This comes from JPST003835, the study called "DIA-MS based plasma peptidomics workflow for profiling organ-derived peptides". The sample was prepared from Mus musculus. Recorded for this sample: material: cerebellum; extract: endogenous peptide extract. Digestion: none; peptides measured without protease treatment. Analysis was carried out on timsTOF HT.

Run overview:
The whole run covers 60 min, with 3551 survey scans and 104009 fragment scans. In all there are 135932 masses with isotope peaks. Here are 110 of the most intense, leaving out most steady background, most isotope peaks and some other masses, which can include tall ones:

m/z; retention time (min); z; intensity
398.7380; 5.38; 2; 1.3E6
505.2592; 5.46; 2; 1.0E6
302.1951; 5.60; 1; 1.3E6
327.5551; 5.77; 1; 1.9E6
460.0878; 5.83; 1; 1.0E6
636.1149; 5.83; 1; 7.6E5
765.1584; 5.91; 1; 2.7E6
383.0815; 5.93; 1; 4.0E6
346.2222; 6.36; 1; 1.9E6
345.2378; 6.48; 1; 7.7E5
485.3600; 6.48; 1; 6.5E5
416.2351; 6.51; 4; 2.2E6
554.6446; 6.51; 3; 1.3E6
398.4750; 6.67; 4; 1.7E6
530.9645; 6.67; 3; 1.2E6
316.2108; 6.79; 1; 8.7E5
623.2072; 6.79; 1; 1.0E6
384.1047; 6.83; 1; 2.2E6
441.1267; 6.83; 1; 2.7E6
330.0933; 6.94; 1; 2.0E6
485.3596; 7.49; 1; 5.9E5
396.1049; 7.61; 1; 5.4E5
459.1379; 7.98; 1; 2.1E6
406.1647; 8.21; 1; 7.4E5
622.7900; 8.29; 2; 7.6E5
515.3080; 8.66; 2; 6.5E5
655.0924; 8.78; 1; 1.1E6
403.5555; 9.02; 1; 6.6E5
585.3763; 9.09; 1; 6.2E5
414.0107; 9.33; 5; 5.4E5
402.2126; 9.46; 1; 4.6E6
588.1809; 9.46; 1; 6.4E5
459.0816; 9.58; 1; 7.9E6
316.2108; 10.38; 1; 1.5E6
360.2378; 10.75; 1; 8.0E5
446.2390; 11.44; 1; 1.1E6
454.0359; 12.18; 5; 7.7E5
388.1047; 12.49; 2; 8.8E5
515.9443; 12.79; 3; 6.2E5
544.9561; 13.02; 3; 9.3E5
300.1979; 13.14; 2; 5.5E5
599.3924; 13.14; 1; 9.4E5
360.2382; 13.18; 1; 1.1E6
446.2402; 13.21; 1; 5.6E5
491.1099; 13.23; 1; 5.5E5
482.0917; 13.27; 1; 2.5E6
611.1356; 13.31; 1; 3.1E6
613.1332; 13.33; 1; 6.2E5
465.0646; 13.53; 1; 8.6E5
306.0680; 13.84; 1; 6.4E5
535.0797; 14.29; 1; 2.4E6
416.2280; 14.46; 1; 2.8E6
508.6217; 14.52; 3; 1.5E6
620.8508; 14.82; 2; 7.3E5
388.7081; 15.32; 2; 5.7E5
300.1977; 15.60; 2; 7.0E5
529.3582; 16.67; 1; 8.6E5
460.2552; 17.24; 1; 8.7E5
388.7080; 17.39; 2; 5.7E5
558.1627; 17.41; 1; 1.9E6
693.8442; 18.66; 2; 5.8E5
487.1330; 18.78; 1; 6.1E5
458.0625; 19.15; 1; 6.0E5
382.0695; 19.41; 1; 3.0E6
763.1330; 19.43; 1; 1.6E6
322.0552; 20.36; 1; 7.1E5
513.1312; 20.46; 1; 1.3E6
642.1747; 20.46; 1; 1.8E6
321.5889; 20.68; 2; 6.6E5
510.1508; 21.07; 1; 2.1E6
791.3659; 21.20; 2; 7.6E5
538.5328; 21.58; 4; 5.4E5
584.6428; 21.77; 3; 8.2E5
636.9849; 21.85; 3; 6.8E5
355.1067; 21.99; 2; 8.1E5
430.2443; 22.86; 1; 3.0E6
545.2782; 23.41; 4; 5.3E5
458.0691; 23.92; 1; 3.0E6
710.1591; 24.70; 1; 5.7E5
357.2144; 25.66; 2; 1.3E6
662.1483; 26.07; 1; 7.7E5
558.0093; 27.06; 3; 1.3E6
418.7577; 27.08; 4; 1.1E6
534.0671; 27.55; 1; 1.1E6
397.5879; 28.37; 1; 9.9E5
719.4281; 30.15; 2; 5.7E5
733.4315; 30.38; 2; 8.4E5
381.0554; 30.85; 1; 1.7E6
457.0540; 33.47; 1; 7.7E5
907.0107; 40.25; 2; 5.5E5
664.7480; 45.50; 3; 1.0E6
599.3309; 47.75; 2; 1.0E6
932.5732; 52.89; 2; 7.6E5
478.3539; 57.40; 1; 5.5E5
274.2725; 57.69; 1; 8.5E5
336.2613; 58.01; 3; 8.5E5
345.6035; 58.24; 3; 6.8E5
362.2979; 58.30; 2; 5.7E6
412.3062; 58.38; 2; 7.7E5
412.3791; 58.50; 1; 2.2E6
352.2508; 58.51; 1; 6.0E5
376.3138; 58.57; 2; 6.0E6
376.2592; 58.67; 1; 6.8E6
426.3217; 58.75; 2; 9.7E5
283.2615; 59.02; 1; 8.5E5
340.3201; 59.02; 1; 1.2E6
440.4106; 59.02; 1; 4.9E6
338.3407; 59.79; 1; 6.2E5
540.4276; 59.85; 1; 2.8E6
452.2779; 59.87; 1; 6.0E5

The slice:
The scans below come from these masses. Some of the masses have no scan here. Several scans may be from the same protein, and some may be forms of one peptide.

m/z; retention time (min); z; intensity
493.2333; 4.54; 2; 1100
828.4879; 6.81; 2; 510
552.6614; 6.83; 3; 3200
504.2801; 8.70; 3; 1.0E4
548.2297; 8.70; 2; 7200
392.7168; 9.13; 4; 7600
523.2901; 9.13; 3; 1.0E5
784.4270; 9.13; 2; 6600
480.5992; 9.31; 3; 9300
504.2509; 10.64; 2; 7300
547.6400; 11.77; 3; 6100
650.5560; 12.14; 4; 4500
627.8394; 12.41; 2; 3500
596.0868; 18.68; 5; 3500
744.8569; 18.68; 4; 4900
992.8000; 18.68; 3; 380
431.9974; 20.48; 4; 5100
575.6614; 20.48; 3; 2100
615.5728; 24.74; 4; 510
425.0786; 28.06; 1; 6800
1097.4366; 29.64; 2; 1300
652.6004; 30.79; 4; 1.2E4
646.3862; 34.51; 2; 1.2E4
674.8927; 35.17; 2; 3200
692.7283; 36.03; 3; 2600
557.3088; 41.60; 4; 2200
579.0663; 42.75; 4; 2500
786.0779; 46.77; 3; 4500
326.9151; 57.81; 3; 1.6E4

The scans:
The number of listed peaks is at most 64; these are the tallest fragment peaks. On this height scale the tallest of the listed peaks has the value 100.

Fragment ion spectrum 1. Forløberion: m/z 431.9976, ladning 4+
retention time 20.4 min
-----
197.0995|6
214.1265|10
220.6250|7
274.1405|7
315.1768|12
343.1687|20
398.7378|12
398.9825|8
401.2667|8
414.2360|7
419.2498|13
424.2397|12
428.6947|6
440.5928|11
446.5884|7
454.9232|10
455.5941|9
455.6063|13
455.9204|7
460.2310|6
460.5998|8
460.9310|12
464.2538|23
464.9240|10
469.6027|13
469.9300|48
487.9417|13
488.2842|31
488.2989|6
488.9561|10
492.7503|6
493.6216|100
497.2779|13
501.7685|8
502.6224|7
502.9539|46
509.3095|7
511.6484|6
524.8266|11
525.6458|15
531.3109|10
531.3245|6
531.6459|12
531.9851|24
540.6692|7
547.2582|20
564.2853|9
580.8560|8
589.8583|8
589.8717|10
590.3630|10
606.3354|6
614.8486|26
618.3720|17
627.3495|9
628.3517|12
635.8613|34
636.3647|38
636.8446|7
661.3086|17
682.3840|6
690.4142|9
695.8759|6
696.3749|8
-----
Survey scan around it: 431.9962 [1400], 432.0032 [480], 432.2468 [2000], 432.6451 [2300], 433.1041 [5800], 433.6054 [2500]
Peak assignments: 469.9300: b12³⁺; 502.9539: b13³⁺; 636.3647: b11²⁺ isotope; 635.8613: b11²⁺; 343.1687: b3; 547.2582: b5; 618.3720: y11²⁺; 661.3086: b6; 424.2397: b11³⁺; 315.1768: a3; 214.1265: b2; 590.3630: y10²⁺ isotope; 627.3495: b11-NH3²⁺; 589.8583: y10²⁺; 696.3749: b12-NH3²⁺ isotope; 580.8560: y10-H2O²⁺; 197.0995: b2-NH3; 695.8759: b12-NH3²⁺; 492.7503: b9-NH3²⁺
Call: GREFGNLARIRHVIS
Estimated probability: 99%
Lower-ranked matches: none
Source protein: Cytochrome b-c1 complex subunit 8 (Uqcrq, Q9CQ69)

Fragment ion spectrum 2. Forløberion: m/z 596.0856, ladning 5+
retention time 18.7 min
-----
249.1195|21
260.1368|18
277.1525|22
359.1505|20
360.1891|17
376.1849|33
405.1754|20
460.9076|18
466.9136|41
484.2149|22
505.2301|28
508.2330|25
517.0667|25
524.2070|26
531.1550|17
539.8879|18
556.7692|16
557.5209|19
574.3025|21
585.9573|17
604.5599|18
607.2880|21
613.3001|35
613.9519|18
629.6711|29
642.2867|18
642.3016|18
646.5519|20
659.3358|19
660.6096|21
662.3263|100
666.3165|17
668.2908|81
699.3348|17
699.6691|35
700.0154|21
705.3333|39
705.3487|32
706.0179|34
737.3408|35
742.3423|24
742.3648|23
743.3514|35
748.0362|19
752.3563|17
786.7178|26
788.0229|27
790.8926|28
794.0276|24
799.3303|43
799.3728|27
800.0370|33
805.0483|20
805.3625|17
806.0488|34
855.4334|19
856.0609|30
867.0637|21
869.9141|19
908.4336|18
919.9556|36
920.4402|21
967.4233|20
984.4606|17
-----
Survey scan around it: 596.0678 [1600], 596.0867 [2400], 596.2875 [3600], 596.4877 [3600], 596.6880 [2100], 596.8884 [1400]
Peak assignments: 662.3263: y16³⁺; 668.2908: y5; 799.3303: y6; 705.3333: y17³⁺; 613.3001: y15³⁺; 376.1849: y3; 790.8926: y13²⁺; 505.2301: y4; 484.2149: y8²⁺; 277.1525: b2; 867.0637: y21³⁺; 359.1505: y3-NH3; 405.1754: QEF internal; 967.4233: y8; 805.0483: y20³⁺; 748.0362: y18³⁺; 984.4606: y16-NH3²⁺; 360.1891: b3-H2O
Call: IYTWGNQEFEQSKRKNPAMYENDK
Estimated probability: 99%
Lower-ranked matches: none
Source protein: Cytochrome b-c1 complex subunit 8 (Uqcrq, Q9CQ69)

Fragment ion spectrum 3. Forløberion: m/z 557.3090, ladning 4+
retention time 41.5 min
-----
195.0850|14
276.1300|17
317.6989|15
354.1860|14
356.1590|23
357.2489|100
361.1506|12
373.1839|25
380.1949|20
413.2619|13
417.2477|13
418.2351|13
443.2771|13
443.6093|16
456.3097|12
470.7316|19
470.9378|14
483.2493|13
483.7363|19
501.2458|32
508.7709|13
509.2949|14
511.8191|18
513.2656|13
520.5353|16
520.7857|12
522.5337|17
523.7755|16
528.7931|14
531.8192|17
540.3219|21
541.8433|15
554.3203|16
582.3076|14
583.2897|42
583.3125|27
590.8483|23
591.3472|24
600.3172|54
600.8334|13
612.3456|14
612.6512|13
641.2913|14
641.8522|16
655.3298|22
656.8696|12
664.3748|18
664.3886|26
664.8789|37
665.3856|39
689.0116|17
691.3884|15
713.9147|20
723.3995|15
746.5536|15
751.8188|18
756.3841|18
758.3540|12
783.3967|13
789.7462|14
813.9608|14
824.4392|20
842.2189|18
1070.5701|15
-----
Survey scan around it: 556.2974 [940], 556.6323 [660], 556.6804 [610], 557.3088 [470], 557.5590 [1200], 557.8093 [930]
Peak assignments: 357.2489: y3; 600.3172: b5; 583.2897: b5-NH3; 501.2458: b4; 373.1839: b3; 591.3472: y11²⁺ isotope; 590.8483: y11²⁺; 356.1590: b3-NH3; 540.3219: y10²⁺; 713.9147: y13²⁺; 664.3748: y12²⁺; 511.8191: y9²⁺; 531.8192: y10-NH3²⁺; 582.3076: b5-H2O; 813.9608: y15²⁺; 443.2771: y8²⁺; 456.3097: y4
Call: QPFQVAEVFTGHMGKLVPLK
Estimated probability: 99%
Lower-ranked matches: none
Source protein: ATP synthase F(1) complex catalytic subunit beta, mitochondrial (Atp5f1b, P56480)

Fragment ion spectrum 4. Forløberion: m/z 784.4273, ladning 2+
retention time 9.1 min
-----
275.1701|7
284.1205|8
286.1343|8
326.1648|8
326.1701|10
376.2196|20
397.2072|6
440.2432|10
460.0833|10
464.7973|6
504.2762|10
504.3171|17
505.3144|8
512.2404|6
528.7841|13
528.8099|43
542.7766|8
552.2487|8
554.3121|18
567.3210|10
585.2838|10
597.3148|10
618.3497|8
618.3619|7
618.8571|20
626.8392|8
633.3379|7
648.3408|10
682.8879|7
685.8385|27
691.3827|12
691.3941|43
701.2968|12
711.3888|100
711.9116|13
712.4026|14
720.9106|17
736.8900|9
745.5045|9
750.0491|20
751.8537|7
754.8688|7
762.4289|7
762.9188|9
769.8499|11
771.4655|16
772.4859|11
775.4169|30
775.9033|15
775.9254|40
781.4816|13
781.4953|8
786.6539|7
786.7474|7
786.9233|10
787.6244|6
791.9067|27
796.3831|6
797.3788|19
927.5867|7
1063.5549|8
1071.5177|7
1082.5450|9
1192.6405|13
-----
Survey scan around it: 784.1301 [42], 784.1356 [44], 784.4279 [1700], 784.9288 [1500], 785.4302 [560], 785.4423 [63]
Peak assignments: 711.3888: b13²⁺; 528.8099: y9²⁺; 691.3941: y12²⁺; 775.9254: prec-H2O²⁺ isotope; 775.4169: prec-H2O²⁺; 376.2196: y3; 797.3788: b7; 504.3171: y4; 771.4655: y7; 775.9033: prec-NH3²⁺; 1192.6405: b11; 326.1701: PID internal; 284.1205: b3; 275.1701: y2; 927.5867: y8; 682.8879: y12-NH3²⁺; 397.2072: b4; 512.2404: b5
Call: GEPIDERGPIKTKQ
Estimated probability: 99%
Lower-ranked matches: none
Source protein: ATP synthase F(1) complex catalytic subunit beta, mitochondrial (Atp5f1b, P56480)

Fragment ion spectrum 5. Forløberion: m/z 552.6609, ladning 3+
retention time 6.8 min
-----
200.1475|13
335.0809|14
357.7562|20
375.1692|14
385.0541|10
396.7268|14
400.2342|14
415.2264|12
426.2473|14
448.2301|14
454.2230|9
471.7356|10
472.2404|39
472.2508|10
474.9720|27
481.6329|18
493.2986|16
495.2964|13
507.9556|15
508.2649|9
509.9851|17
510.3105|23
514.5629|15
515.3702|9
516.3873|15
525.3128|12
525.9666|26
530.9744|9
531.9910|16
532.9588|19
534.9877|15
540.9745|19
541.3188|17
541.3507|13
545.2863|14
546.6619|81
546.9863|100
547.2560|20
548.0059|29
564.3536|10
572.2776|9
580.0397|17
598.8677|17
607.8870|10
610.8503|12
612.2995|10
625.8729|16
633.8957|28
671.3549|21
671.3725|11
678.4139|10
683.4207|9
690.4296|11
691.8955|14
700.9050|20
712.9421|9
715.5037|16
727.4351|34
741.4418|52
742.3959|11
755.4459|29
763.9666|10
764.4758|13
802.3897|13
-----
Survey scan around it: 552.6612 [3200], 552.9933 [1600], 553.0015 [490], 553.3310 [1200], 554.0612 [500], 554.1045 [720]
Peak assignments: 546.9863: prec-NH3³⁺; 546.6619: prec-H2O³⁺; 741.4418: b14²⁺; 755.4459: y14-NH3²⁺; 633.8957: y11-NH3²⁺; 671.3549: b7; 357.7562: y6²⁺; 691.8955: b13²⁺; 471.7356: b9²⁺; 763.9666: y14²⁺; 683.4207: y12-NH3²⁺; 515.3702: y4
Call: [Acetyl]-SSGVAARRDAKKLVR
Estimated probability: 90%
Lower-ranked matches: none
Source protein: Zinc finger FYVE domain-containing protein 21 (Zfyve21, Q8VCM3)

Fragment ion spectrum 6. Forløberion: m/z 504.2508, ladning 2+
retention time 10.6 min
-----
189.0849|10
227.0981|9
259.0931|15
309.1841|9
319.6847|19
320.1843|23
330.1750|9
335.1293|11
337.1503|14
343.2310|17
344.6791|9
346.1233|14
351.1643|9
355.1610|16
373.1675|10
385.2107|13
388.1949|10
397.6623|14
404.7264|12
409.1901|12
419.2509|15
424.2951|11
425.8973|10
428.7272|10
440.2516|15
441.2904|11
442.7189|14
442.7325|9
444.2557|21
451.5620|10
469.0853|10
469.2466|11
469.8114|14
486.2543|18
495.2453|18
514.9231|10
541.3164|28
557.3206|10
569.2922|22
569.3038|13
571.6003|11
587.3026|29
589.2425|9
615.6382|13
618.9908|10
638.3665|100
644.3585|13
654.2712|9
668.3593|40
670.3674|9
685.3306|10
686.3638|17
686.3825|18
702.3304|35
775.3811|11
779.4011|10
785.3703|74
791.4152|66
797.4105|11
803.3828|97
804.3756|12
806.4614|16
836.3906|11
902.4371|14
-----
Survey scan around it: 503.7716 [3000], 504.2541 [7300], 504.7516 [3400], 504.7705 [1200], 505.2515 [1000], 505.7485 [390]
Peak assignments: 803.3828: b7; 785.3703: b7-H2O; 791.4152: y7; 702.3304: b6; 495.2453: prec-H2O²⁺; 486.2543: EDKL internal; 343.2310: KLT internal; 419.2509: y4; 442.7189: b8-H2O²⁺; 346.1233: b3; 902.4371: b8; 644.3585: y6-H2O; 775.3811: a7; 189.0849: a2; 589.2425: b5
Call: SEEDKLTVS
Estimated probability: 99%
Lower-ranked matches: none
Source protein: ATP synthase F(1) complex catalytic subunit beta, mitochondrial (Atp5f1b, P56480)

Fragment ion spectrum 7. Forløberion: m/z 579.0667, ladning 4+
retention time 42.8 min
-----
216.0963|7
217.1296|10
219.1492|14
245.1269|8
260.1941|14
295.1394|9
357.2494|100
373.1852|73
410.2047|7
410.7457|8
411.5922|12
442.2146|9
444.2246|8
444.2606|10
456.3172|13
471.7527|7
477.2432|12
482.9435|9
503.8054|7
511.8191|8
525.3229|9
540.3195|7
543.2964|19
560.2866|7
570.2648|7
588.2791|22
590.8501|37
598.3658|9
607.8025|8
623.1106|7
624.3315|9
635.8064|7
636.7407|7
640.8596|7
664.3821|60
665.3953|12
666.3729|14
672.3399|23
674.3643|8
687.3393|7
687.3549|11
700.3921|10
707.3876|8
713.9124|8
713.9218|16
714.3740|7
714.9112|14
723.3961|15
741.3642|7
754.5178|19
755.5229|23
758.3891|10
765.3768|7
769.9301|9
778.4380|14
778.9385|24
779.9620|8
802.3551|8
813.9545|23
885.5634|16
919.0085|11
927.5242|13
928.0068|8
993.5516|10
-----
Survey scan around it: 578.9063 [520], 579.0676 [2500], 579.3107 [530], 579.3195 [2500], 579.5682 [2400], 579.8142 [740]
Against scan 3, the neutral mass is about 87.03 Da heavier. The peaks in common include scan 3's y3, y4, y9²⁺, y10²⁺, y11²⁺, y12²⁺, y13²⁺ and y15²⁺. Shifted by that mass: that scan's b4 to 588.2791 (b5 here), b5 to 687.3393 (b6 here).
Peak assignments: 357.2494: y3; 373.1852: QPF internal; 664.3821: y12²⁺; 590.8501: y11²⁺; 778.9385: y14²⁺ isotope; 813.9545: y15²⁺; 588.2791: b5; 754.5178: y7; 543.2964: PFQVA internal; 885.5634: y8; 778.4380: y14²⁺; 260.1941: y2; 927.5242: y17²⁺; 456.3172: y4; 919.0085: y17-NH3²⁺; 758.3891: b7; 769.9301: y14-NH3²⁺; 295.1394: b3-H2O; 442.2146: b4-H2O; 245.1269: PF internal; 511.8191: y9²⁺; 713.9124: y13²⁺; 687.3393: b6; 560.2866: a5; 216.0963: b2; 570.2648: b5-H2O; 741.3642: b7-NH3; 540.3195: y10²⁺
Call: SQPFQVAEVFTGHMGKLVPLK
Estimated probability: 99%
Lower-ranked matches: none
Source protein: ATP synthase F(1) complex catalytic subunit beta, mitochondrial (Atp5f1b, P56480)

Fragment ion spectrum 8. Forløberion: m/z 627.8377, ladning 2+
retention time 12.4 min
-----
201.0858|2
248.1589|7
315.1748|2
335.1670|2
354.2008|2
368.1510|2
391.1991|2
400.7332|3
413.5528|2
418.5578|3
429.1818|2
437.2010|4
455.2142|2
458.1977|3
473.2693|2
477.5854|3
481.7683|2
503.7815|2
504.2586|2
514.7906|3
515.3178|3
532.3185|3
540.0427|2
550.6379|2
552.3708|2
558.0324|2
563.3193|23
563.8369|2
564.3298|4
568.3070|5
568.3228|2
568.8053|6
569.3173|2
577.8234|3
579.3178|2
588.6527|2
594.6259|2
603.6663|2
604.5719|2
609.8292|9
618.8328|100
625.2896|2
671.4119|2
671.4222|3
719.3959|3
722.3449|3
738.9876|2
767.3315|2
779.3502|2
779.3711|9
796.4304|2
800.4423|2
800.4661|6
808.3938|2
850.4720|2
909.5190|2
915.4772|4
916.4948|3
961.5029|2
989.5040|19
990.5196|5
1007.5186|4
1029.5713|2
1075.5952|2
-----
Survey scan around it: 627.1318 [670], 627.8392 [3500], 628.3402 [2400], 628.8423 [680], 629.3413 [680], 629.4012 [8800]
Peak assignments: 618.8328: prec-H2O²⁺; 563.3193: y10²⁺; 989.5040: b9-H2O; 779.3711: b7-H2O; 248.1589: y2; 800.4661: y7; 568.8053: b10²⁺ isotope; 568.3070: b10²⁺; 915.4772: y8; 1007.5186: b9; 437.2010: b4-H2O; 400.7332: y7²⁺; 671.4222: y6; 722.3449: b6-H2O; 514.7906: y9²⁺; 458.1977: DERG internal; 515.3178: y5; 504.2586: b9²⁺; 455.2142: b4
Call: EPIDERGPIKT
Estimated probability: 99%
Lower-ranked matches: none
Source protein: ATP synthase F(1) complex catalytic subunit beta, mitochondrial (Atp5f1b, P56480)

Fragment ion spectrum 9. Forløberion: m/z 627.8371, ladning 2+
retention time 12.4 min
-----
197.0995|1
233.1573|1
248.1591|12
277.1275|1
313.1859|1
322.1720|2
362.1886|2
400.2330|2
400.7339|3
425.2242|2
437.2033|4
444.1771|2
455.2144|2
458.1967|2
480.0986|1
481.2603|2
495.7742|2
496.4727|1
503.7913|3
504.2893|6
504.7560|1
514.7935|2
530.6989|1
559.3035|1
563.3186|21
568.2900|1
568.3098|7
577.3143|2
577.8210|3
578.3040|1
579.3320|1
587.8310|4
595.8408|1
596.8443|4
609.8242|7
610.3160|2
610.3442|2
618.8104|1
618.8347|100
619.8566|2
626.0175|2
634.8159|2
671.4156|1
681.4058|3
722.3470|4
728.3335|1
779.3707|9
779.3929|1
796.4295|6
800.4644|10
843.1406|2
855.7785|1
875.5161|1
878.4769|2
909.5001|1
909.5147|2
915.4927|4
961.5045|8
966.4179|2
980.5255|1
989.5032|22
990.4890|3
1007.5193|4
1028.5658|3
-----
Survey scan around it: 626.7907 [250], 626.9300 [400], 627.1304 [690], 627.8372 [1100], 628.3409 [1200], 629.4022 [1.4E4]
Same precursor as scan 8 and at about the same time. Recurring here: that scan's b10²⁺, y2, y6, y7, y7²⁺, y8, y9²⁺ and y10²⁺.
Peak assignments: 618.8347: prec-H2O²⁺; 989.5032: b9-H2O; 563.3186: y10²⁺; 248.1591: y2; 800.4644: y7; 779.3707: b7-H2O; 568.3098: b10²⁺; 722.3470: b6-H2O; 1007.5193: b9; 915.4927: y8; 437.2033: b4-H2O; 1028.5658: y9; 400.7339: y7²⁺; 990.4890: b9-NH3; 514.7935: y9²⁺; 458.1967: DERG internal; 322.1720: b3-H2O; 455.2144: b4; 559.3035: b10-H2O²⁺; 671.4156: y6
Call: EPIDERGPIKT
Estimated probability: 99%
Lower-ranked matches: none
Source protein: ATP synthase F(1) complex catalytic subunit beta, mitochondrial (Atp5f1b, P56480)

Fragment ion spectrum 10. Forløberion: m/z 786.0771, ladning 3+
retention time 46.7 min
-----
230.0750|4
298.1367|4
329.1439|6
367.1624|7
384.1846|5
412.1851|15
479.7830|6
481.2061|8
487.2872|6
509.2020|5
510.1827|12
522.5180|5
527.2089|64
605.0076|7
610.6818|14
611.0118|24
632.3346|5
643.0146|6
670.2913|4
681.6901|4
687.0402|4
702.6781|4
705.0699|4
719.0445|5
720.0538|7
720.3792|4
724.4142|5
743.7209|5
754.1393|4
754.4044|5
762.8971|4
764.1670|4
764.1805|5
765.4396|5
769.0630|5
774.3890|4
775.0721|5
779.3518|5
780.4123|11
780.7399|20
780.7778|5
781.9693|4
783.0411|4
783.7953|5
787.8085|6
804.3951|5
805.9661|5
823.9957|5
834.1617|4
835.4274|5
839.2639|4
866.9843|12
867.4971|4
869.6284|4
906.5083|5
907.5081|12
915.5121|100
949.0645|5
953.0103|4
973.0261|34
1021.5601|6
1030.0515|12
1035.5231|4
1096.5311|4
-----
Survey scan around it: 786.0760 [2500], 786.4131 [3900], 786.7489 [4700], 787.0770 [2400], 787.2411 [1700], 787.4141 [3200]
Peak assignments: 915.5121: y16²⁺; 527.2089: b5; 973.0261: y17²⁺; 412.1851: b4; 510.1827: b5-NH3; 1030.0515: y18²⁺; 866.9843: y15²⁺; 720.0538: y19³⁺; 487.2872: y8²⁺; 329.1439: VND internal; 384.1846: a4; 509.2020: b5-H2O; 906.5083: y16-H2O²⁺; 230.0750: ND internal; 298.1367: b3
Call: [Gln->pyro-Glu]-QSVNDPSNMSLVKETVDRLLK
Estimated probability: 90%
Lower-ranked matches: none
Source protein: Gamma-aminobutyric acid receptor subunit beta-2 (Gabrb2, P63137)

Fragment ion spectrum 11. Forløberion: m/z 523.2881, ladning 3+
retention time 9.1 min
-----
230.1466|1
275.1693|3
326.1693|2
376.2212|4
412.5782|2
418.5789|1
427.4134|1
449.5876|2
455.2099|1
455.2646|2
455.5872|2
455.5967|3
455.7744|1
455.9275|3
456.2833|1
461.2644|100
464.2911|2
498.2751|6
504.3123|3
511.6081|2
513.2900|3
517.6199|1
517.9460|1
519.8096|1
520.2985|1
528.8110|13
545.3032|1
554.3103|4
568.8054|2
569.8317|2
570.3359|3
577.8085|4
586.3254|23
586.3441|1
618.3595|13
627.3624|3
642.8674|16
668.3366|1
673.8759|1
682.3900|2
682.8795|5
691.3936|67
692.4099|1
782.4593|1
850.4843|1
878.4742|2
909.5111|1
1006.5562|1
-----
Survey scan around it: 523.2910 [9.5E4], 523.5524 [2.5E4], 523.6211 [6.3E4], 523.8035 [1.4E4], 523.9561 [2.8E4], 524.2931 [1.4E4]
The same neutral mass as scan 4, in a different charge state and at about the same time. Shared peaks include that scan's y2, y3, y4, y9²⁺ and y12²⁺.
Peak assignments: 461.2644: y12³⁺; 691.3936: y12²⁺; 586.3254: y10²⁺; 642.8674: y11²⁺; 528.8110: y9²⁺; 682.8795: y12-NH3²⁺; 376.2212: y3; 577.8085: y10-NH3²⁺; 275.1693: y2; 504.3123: y4; 682.3900: y12-H2O²⁺; 464.2911: y8²⁺; 326.1693: PID internal; 455.7744: y8-NH3²⁺; 668.3366: PIDERG internal; 519.8096: y9-H2O²⁺; 520.2985: y9-NH3²⁺
Call: GEPIDERGPIKTKQ
Estimated probability: 99%
Lower-ranked matches: none
Source protein: ATP synthase F(1) complex catalytic subunit beta, mitochondrial (Atp5f1b, P56480)

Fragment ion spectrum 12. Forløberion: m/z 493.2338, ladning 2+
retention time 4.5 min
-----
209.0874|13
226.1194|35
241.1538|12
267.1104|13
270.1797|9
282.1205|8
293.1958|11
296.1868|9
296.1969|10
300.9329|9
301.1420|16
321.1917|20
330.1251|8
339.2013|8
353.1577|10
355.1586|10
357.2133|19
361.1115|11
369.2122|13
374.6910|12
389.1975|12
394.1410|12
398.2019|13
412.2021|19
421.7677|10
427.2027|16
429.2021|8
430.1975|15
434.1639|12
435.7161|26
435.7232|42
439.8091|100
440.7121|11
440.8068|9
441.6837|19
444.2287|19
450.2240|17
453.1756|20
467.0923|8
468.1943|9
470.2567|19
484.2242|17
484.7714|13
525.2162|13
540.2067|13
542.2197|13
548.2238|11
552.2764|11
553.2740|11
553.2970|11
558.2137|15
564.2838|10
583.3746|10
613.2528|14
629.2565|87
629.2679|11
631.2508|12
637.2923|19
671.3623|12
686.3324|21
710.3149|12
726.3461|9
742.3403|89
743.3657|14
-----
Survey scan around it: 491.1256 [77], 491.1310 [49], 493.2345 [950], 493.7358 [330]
Peak assignments: 742.3403: y7; 629.2565: y6; 226.1194: b2-H2O; 435.7161: y8²⁺; 686.3324: b6; 453.1756: EEHG internal; 357.2133: b3; 412.2021: b7²⁺; 484.2242: prec-H2O²⁺; 427.2027: y8-NH3²⁺; 558.2137: y5; 540.2067: y5-H2O; 440.7121: b8²⁺; 282.1205: y3-H2O; 339.2013: b3-H2O
Call: DKLAEEHGS
Estimated probability: 99%
Lower-ranked matches: none
Source protein: ATP synthase F(1) complex catalytic subunit beta, mitochondrial (Atp5f1b, P56480)

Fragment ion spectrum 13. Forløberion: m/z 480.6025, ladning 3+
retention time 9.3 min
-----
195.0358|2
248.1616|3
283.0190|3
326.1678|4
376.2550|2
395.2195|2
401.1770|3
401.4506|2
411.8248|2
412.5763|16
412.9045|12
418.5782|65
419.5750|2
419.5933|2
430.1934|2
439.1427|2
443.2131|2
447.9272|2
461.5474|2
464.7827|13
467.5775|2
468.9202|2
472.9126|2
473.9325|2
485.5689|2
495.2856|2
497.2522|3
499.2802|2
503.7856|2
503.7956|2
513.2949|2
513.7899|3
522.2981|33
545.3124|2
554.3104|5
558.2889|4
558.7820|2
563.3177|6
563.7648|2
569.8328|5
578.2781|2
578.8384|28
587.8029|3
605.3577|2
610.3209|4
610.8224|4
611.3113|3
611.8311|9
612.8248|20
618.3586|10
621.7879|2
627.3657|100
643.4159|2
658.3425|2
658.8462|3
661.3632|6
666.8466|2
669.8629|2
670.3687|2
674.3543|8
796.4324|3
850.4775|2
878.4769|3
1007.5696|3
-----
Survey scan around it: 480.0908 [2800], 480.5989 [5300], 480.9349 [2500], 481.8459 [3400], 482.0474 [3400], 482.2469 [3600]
Against scan 4, the neutral mass is about 128.05 Da lighter. Shifted by that mass, divided by the ion's charge: scan 4's y3 to 248.1616 (y2 here), y4 to 376.2550 (y3 here), y7 to 643.4159 (y6 here), y9²⁺ to 464.7827 (y8²⁺ here), y12²⁺ to 627.3657 (y11²⁺ here).
Peak assignments: 627.3657: y11²⁺; 418.5782: y11³⁺; 522.2981: y9²⁺; 578.8384: y10²⁺; 464.7827: y8²⁺; 618.3586: y11-H2O²⁺; 569.8328: y10-H2O²⁺; 513.7899: y9-NH3²⁺; 248.1616: y2; 401.1770: DER internal; 513.2949: y9-H2O²⁺; 376.2550: y3; 643.4159: y6
Call: GEPIDERGPIKTK
Estimated probability: 99%
Lower-ranked matches: none
Source protein: ATP synthase F(1) complex catalytic subunit beta, mitochondrial (Atp5f1b, P56480)

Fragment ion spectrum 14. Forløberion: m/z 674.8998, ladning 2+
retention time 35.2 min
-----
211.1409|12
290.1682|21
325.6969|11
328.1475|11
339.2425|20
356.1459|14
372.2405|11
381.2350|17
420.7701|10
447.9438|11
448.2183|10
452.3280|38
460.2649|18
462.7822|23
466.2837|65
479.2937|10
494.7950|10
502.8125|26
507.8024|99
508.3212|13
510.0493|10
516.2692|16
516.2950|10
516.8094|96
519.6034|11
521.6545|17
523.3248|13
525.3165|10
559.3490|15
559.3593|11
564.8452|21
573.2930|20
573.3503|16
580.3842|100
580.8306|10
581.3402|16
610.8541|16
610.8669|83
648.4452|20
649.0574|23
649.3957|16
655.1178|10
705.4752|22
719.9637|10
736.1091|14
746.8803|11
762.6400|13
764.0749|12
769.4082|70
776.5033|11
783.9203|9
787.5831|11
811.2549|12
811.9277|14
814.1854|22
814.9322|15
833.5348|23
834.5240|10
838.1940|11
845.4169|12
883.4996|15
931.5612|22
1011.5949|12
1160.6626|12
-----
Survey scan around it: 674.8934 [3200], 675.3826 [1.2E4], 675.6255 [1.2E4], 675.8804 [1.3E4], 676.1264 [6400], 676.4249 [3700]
Peak assignments: 580.3842: b6; 610.8669: y12²⁺; 769.4082: y8; 833.5348: b9; 290.1682: y3; 573.2930: y6; 648.4452: PIKIPV internal; 516.2692: y5; 1160.6626: b12; 776.5033: b8; 580.8306: b12²⁺
Call: GAPIKIPVGPETLG
Estimated probability: 90%
Lower-ranked matches: none
Source protein: ATP synthase F(1) complex catalytic subunit beta, mitochondrial (Atp5f1b, P56480)

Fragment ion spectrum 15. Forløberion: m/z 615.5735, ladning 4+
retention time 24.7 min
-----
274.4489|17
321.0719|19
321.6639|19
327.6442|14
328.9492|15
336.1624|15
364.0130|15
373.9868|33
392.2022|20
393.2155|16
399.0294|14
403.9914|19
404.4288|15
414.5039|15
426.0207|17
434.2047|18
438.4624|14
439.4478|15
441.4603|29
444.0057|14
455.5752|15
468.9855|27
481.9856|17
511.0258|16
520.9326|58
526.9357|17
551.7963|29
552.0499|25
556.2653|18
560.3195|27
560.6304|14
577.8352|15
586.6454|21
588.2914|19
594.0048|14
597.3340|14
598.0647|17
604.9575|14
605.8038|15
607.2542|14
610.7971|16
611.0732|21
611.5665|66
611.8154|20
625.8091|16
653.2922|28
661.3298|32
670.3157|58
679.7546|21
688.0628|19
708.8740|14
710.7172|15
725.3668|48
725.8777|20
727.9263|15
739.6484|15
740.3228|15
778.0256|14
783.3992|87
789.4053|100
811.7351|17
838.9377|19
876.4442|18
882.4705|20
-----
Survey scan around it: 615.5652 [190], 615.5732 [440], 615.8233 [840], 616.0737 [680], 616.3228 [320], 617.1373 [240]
Peak assignments: 789.4053: y13²⁺; 783.3992: b6; 670.3157: b5; 725.3668: y12²⁺; 661.3298: y11²⁺; 653.2922: y5; 560.3195: b14³⁺; 611.0732: prec-H2O⁴⁺; 392.2022: b6²⁺; 882.4705: b7; 838.9377: y14²⁺; 625.8091: y10²⁺
Call: [Acetyl]-VDREQLVQKARLAEQAERYD
Estimated probability: 90%
Lower-ranked matches: none
Source protein: 14-3-3 protein gamma (Ywhag, P61982)

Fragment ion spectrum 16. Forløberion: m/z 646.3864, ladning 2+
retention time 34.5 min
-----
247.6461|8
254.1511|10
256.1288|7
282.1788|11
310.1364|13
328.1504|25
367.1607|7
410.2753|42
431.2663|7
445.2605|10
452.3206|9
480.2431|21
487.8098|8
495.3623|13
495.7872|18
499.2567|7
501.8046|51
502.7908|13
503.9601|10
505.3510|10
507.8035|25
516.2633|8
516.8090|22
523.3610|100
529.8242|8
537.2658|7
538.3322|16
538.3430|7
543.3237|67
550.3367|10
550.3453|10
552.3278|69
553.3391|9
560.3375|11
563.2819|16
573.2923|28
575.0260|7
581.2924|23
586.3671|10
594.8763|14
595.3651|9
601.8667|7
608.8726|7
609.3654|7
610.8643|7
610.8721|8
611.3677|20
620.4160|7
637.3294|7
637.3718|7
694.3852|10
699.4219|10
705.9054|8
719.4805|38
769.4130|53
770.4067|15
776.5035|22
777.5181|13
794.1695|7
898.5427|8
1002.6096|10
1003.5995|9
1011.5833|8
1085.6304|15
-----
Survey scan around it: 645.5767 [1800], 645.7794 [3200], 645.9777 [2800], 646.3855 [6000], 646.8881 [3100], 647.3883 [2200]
Against scan 14, this peptide measures about 57.03 Da lighter. Shared peaks include that scan's y5, y6, y8 and y12²⁺. Shifted by that mass, divided by the ion's charge: scan 14's b6 to 523.3610 (b5 here), b8 to 719.4805 (b7 here), b9 to 776.5035 (b8 here), b12²⁺ to 552.3278 (b11²⁺ here).
Peak assignments: 523.3610: b5; 552.3278: b11²⁺; 543.3237: b11-H2O²⁺; 769.4130: y8; 501.8046: b10²⁺; 410.2753: b4; 719.4805: b7; 573.2923: y6; 328.1504: PET internal; 581.2924: PVGPET internal; 776.5035: b8; 480.2431: PVGPE internal; 1085.6304: b11-H2O; 495.3623: a5; 282.1788: b3; 505.3510: b5-H2O; 1002.6096: b10; 254.1511: PVG internal; 553.3391: y11-H2O²⁺; 452.3206: PIKI internal; 516.2633: y5; 620.4160: b6; 601.8667: y12-H2O²⁺; 608.8726: b12²⁺; 610.8643: y12²⁺; 637.3718: prec-H2O²⁺
Call: APIKIPVGPETLG
Estimated probability: 99%
Lower-ranked matches: none
Source protein: ATP synthase F(1) complex catalytic subunit beta, mitochondrial (Atp5f1b, P56480)

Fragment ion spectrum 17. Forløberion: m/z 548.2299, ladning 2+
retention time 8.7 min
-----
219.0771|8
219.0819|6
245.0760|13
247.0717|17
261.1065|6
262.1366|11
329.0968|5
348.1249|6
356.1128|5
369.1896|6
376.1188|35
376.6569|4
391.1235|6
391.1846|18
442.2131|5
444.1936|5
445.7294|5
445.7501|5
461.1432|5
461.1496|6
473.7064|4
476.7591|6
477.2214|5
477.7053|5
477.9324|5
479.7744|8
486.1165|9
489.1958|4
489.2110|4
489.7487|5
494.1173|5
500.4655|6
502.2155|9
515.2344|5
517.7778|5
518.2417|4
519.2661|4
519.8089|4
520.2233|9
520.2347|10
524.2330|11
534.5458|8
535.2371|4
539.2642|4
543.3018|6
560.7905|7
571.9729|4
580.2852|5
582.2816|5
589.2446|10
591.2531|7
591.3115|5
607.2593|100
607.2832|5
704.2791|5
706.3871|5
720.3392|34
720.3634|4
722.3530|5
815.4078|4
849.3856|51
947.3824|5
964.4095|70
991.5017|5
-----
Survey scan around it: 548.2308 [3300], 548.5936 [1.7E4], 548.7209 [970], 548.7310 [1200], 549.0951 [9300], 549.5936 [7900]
Peak assignments: 607.2593: y5; 964.4095: y8; 849.3856: y7; 376.1188: b3; 720.3392: y6; 391.1846: y3; 247.0717: b2; 245.0760: DE internal; 262.1366: y2; 589.2446: y5-H2O; 520.2233: y4; 502.2155: y4-H2O; 219.0819: a2; 348.1249: a3; 461.1496: SEED internal; 947.3824: y8-NH3; 489.1958: b4; 473.7064: y8-H2O²⁺
Call: MDELSEEDK
Estimated probability: 99%
Lower-ranked matches: none
Source protein: ATP synthase F(1) complex catalytic subunit beta, mitochondrial (Atp5f1b, P56480)

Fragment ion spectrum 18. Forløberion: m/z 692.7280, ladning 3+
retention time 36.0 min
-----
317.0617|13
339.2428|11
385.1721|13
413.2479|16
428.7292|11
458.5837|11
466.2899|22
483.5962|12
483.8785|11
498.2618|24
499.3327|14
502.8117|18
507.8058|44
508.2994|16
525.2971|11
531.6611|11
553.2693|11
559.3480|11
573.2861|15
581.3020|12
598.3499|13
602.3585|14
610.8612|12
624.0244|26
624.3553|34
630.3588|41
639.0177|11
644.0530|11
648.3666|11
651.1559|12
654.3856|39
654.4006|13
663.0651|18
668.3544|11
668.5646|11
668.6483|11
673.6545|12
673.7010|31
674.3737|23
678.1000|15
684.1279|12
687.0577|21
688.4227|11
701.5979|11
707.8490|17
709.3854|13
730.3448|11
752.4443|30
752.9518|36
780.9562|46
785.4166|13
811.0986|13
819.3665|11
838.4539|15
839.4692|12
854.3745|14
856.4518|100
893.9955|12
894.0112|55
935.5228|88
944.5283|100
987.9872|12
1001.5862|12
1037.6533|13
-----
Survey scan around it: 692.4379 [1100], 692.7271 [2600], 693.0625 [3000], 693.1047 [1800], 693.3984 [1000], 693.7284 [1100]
Against scan 14, this peptide measures about 727.38 Da heavier. Shared peaks include scan 14's y6 and y12²⁺. Moved by the same mass, divided by the ion's charge: that scan's b12²⁺ to 944.5283 (b19²⁺ here).
Peak assignments: 856.4518: b9; 944.5283: b19²⁺; 935.5228: b19-H2O²⁺; 894.0112: b18²⁺; 780.9562: b16²⁺; 654.3856: b13²⁺; 752.9518: b15²⁺ isotope; 752.4443: b15²⁺; 498.2618: y5-H2O; 687.0577: prec-NH3³⁺; 413.2479: b4; 573.2861: y6; 602.3585: y12-NH3²⁺; 385.1721: GPET internal; 785.4166: b8; 610.8612: y12²⁺; 428.7292: b9²⁺
Call: GQKVLDSGAPIKIPVGPETLG
Estimated probability: 90%
Lower-ranked matches: none
Source protein: ATP synthase F(1) complex catalytic subunit beta, mitochondrial (Atp5f1b, P56480)

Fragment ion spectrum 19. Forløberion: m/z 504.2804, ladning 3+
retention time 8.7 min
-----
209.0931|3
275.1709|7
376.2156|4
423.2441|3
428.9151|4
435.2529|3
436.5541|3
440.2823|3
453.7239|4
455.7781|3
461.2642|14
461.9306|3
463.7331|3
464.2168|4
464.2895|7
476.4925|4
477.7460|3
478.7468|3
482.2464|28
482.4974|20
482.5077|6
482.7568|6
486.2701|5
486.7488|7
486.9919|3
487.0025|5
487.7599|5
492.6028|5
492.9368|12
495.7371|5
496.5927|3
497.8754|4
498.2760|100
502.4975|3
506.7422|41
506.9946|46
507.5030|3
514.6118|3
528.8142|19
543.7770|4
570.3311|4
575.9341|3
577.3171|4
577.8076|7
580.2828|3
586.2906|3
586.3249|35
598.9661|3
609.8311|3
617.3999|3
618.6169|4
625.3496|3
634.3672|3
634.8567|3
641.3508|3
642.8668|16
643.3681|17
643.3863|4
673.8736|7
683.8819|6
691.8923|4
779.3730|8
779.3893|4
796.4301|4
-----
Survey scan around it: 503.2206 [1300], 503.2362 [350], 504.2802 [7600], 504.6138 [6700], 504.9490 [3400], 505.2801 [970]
Compared with scan 4, the neutral mass is about 57.02 Da lighter. The peaks in common include that scan's y2, y3 and y9²⁺.
Peak assignments: 498.2760: prec-H2O³⁺; 586.3249: y10²⁺; 528.8142: y9²⁺; 643.3681: y11²⁺ isotope; 642.8668: y11²⁺; 461.2642: y12³⁺; 779.3730: b7-H2O; 464.2895: y8²⁺; 577.8076: y10-NH3²⁺; 275.1709: y2; 673.8736: b12-H2O²⁺; 577.3171: y10-H2O²⁺; 428.9151: y11³⁺; 376.2156: y3; 455.7781: y8-NH3²⁺; 609.8311: b11-H2O²⁺; 617.3999: y5; 209.0931: b2-H2O
Call: EPIDERGPIKTKQ
Estimated probability: 99%
Lower-ranked matches: none
Source protein: ATP synthase F(1) complex catalytic subunit beta, mitochondrial (Atp5f1b, P56480)

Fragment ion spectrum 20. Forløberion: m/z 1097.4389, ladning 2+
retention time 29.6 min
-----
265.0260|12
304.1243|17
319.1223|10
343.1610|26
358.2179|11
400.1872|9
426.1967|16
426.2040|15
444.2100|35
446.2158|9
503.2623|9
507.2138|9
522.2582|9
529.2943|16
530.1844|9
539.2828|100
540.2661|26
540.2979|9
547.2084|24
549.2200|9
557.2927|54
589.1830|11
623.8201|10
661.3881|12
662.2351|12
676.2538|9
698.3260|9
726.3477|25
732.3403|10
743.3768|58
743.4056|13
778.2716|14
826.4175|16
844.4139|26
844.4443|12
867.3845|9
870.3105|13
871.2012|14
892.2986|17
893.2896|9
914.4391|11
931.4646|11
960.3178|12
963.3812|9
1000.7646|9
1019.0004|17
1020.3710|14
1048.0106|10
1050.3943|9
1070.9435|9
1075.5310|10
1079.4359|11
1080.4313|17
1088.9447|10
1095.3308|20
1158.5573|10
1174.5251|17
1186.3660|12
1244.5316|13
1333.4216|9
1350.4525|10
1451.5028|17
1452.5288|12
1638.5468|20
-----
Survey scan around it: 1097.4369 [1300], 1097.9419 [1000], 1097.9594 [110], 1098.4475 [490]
Peak assignments: 539.2828: b5-H2O; 743.3768: b6; 557.2927: b5; 444.2100: b4; 844.4139: b7; 343.1610: b3; 540.2661: b5-NH3; 726.3477: b6-NH3; 547.2084: y6; 892.2986: y9; 1451.5028: y14; 1174.5251: b10; 304.1243: y3; 426.1967: b4-H2O; 529.2943: a5; 826.4175: b7-H2O; 662.2351: y7; 931.4646: b8; 914.4391: b8-NH3; 1350.4525: y13; 1088.9447: prec-NH3²⁺; 1333.4216: y13-NH3; 530.1844: y6-NH3
Call: DNLTLWTSDQQDDDGGEGNN
Estimated probability: 99%
Lower-ranked matches: none
Source protein: 14-3-3 protein gamma (Ywhag, P61982)

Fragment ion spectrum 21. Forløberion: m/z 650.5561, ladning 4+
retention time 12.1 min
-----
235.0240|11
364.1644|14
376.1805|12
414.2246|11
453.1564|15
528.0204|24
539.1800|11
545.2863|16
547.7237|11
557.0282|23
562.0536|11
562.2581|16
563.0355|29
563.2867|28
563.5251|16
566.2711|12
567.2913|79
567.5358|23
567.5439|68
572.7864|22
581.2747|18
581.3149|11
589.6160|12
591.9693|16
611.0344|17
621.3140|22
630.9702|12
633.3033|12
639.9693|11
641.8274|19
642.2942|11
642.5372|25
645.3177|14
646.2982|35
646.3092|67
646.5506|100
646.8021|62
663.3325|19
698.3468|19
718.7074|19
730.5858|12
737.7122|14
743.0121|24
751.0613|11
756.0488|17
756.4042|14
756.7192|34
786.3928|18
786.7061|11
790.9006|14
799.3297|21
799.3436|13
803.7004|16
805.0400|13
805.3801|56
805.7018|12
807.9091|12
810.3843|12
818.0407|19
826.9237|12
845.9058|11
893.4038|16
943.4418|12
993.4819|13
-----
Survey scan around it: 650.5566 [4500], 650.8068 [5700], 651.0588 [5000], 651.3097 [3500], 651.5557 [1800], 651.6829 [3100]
Against scan 2, this peptide measures about 377.20 Da lighter. Recurring here: scan 2's y3, y6, y13²⁺ and y20³⁺.
Peak assignments: 646.5506: prec-NH3⁴⁺ isotope; 646.8021: prec-NH3⁴⁺ 2nd isotope; 646.2982: prec-NH3⁴⁺; 799.3297: y6; 790.9006: y13²⁺; 805.0400: y20³⁺; 376.1805: y3; 845.9058: y14-H2O²⁺
Call: WGNQEFEQSKRKNPAMYENDK
Estimated probability: 60%
Lower-ranked matches: none of these, 40%
Source protein: Cytochrome b-c1 complex subunit 8 (Uqcrq, Q9CQ69), if the peptide is right

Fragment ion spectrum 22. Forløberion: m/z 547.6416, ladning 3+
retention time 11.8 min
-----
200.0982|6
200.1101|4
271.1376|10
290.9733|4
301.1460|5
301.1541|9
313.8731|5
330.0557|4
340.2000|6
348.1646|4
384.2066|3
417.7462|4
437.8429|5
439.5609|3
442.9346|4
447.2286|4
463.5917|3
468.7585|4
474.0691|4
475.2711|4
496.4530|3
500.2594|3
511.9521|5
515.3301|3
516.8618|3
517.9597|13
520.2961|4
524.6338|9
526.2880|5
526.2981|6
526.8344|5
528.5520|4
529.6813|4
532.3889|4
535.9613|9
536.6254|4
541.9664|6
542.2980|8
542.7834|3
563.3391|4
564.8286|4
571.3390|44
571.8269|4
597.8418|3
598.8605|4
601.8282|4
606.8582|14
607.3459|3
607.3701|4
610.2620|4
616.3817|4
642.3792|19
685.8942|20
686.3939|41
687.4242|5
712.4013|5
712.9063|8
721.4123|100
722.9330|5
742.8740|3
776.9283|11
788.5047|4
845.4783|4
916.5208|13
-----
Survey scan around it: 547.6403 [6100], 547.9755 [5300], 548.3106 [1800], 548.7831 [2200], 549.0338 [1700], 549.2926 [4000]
Peak assignments: 721.4123: y16²⁺; 571.3390: y12²⁺; 685.8942: y15²⁺; 642.3792: y14²⁺; 606.8582: y13²⁺; 916.5208: y10; 776.9283: y17-NH3²⁺; 271.1376: b3; 301.1541: ASAA internal; 712.9063: y16-NH3²⁺; 542.2980: prec-NH3³⁺ isotope; 526.2981: PKAGTA internal; 541.9664: prec-NH3³⁺; 712.4013: y16-H2O²⁺; 687.4242: y7; 845.4783: y9; 616.3817: y6; 597.8418: y13-H2O²⁺; 515.3301: y5
Call: AQASAAPKAGTATGRIVA
Estimated probability: 99%
Lower-ranked matches: none
Source protein: ATP synthase F(1) complex catalytic subunit beta, mitochondrial (Atp5f1b, P56480)

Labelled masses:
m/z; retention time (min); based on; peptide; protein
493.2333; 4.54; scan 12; DKLAEEHGS; Atp5f1b
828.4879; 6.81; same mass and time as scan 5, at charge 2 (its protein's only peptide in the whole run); [Acetyl]-SSGVAARRDAKKLVR; Zfyve21 (rests on one peptide)
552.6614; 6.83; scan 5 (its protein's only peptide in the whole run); [Acetyl]-SSGVAARRDAKKLVR; Zfyve21 (rests on one peptide)
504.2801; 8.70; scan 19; EPIDERGPIKTKQ; Atp5f1b
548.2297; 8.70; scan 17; MDELSEEDK; Atp5f1b
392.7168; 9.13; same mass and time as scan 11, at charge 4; GEPIDERGPIKTKQ; Atp5f1b
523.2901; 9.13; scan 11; GEPIDERGPIKTKQ; Atp5f1b
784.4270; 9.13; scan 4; GEPIDERGPIKTKQ; Atp5f1b
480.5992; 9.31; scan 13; GEPIDERGPIKTK; Atp5f1b
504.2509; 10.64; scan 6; SEEDKLTVS; Atp5f1b
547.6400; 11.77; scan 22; AQASAAPKAGTATGRIVA; Atp5f1b
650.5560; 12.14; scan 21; WGNQEFEQSKRKNPAMYENDK (uncertain); Uqcrq, if the peptide is right
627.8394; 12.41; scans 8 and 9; EPIDERGPIKT; Atp5f1b
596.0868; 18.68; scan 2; IYTWGNQEFEQSKRKNPAMYENDK; Uqcrq
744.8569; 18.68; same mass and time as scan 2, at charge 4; IYTWGNQEFEQSKRKNPAMYENDK; Uqcrq
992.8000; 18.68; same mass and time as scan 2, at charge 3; IYTWGNQEFEQSKRKNPAMYENDK; Uqcrq
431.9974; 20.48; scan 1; GREFGNLARIRHVIS; Uqcrq
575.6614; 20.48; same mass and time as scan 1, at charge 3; GREFGNLARIRHVIS; Uqcrq
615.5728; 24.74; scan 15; [Acetyl]-VDREQLVQKARLAEQAERYD; Ywhag
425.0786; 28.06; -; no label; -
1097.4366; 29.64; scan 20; DNLTLWTSDQQDDDGGEGNN; Ywhag
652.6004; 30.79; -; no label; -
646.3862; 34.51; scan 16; APIKIPVGPETLG; Atp5f1b
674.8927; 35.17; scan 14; GAPIKIPVGPETLG; Atp5f1b
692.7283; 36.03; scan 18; GQKVLDSGAPIKIPVGPETLG; Atp5f1b
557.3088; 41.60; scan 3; QPFQVAEVFTGHMGKLVPLK; Atp5f1b
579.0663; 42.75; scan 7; SQPFQVAEVFTGHMGKLVPLK; Atp5f1b
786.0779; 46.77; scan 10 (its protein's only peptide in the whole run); [Gln->pyro-Glu]-QSVNDPSNMSLVKETVDRLLK; Gabrb2 (rests on one peptide)
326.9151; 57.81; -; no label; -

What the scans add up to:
- Scans 1 and 2: 2 peptides of Cytochrome b-c1 complex subunit 8 (Uqcrq, Q9CQ69). These scans cover residues 2-16 and 59-82 of its 82 residues. Scan 21 may belong here too.
- Scans 3, 4, 6, 7, 8, 9, 11, 12, 13, 14, 16, 17, 18, 19 and 22: 13 peptides of ATP synthase F(1) complex catalytic subunit beta, mitochondrial (Atp5f1b, P56480). These scans cover residues 48-65, 122-142, 149-162, 443-455, 465-485 and 521-529 of its 529 residues.
- Scans 15 and 20: 2 peptides of 14-3-3 protein gamma (Ywhag, P61982). These scans cover residues 2-21 and 228-247 of its 247 residues.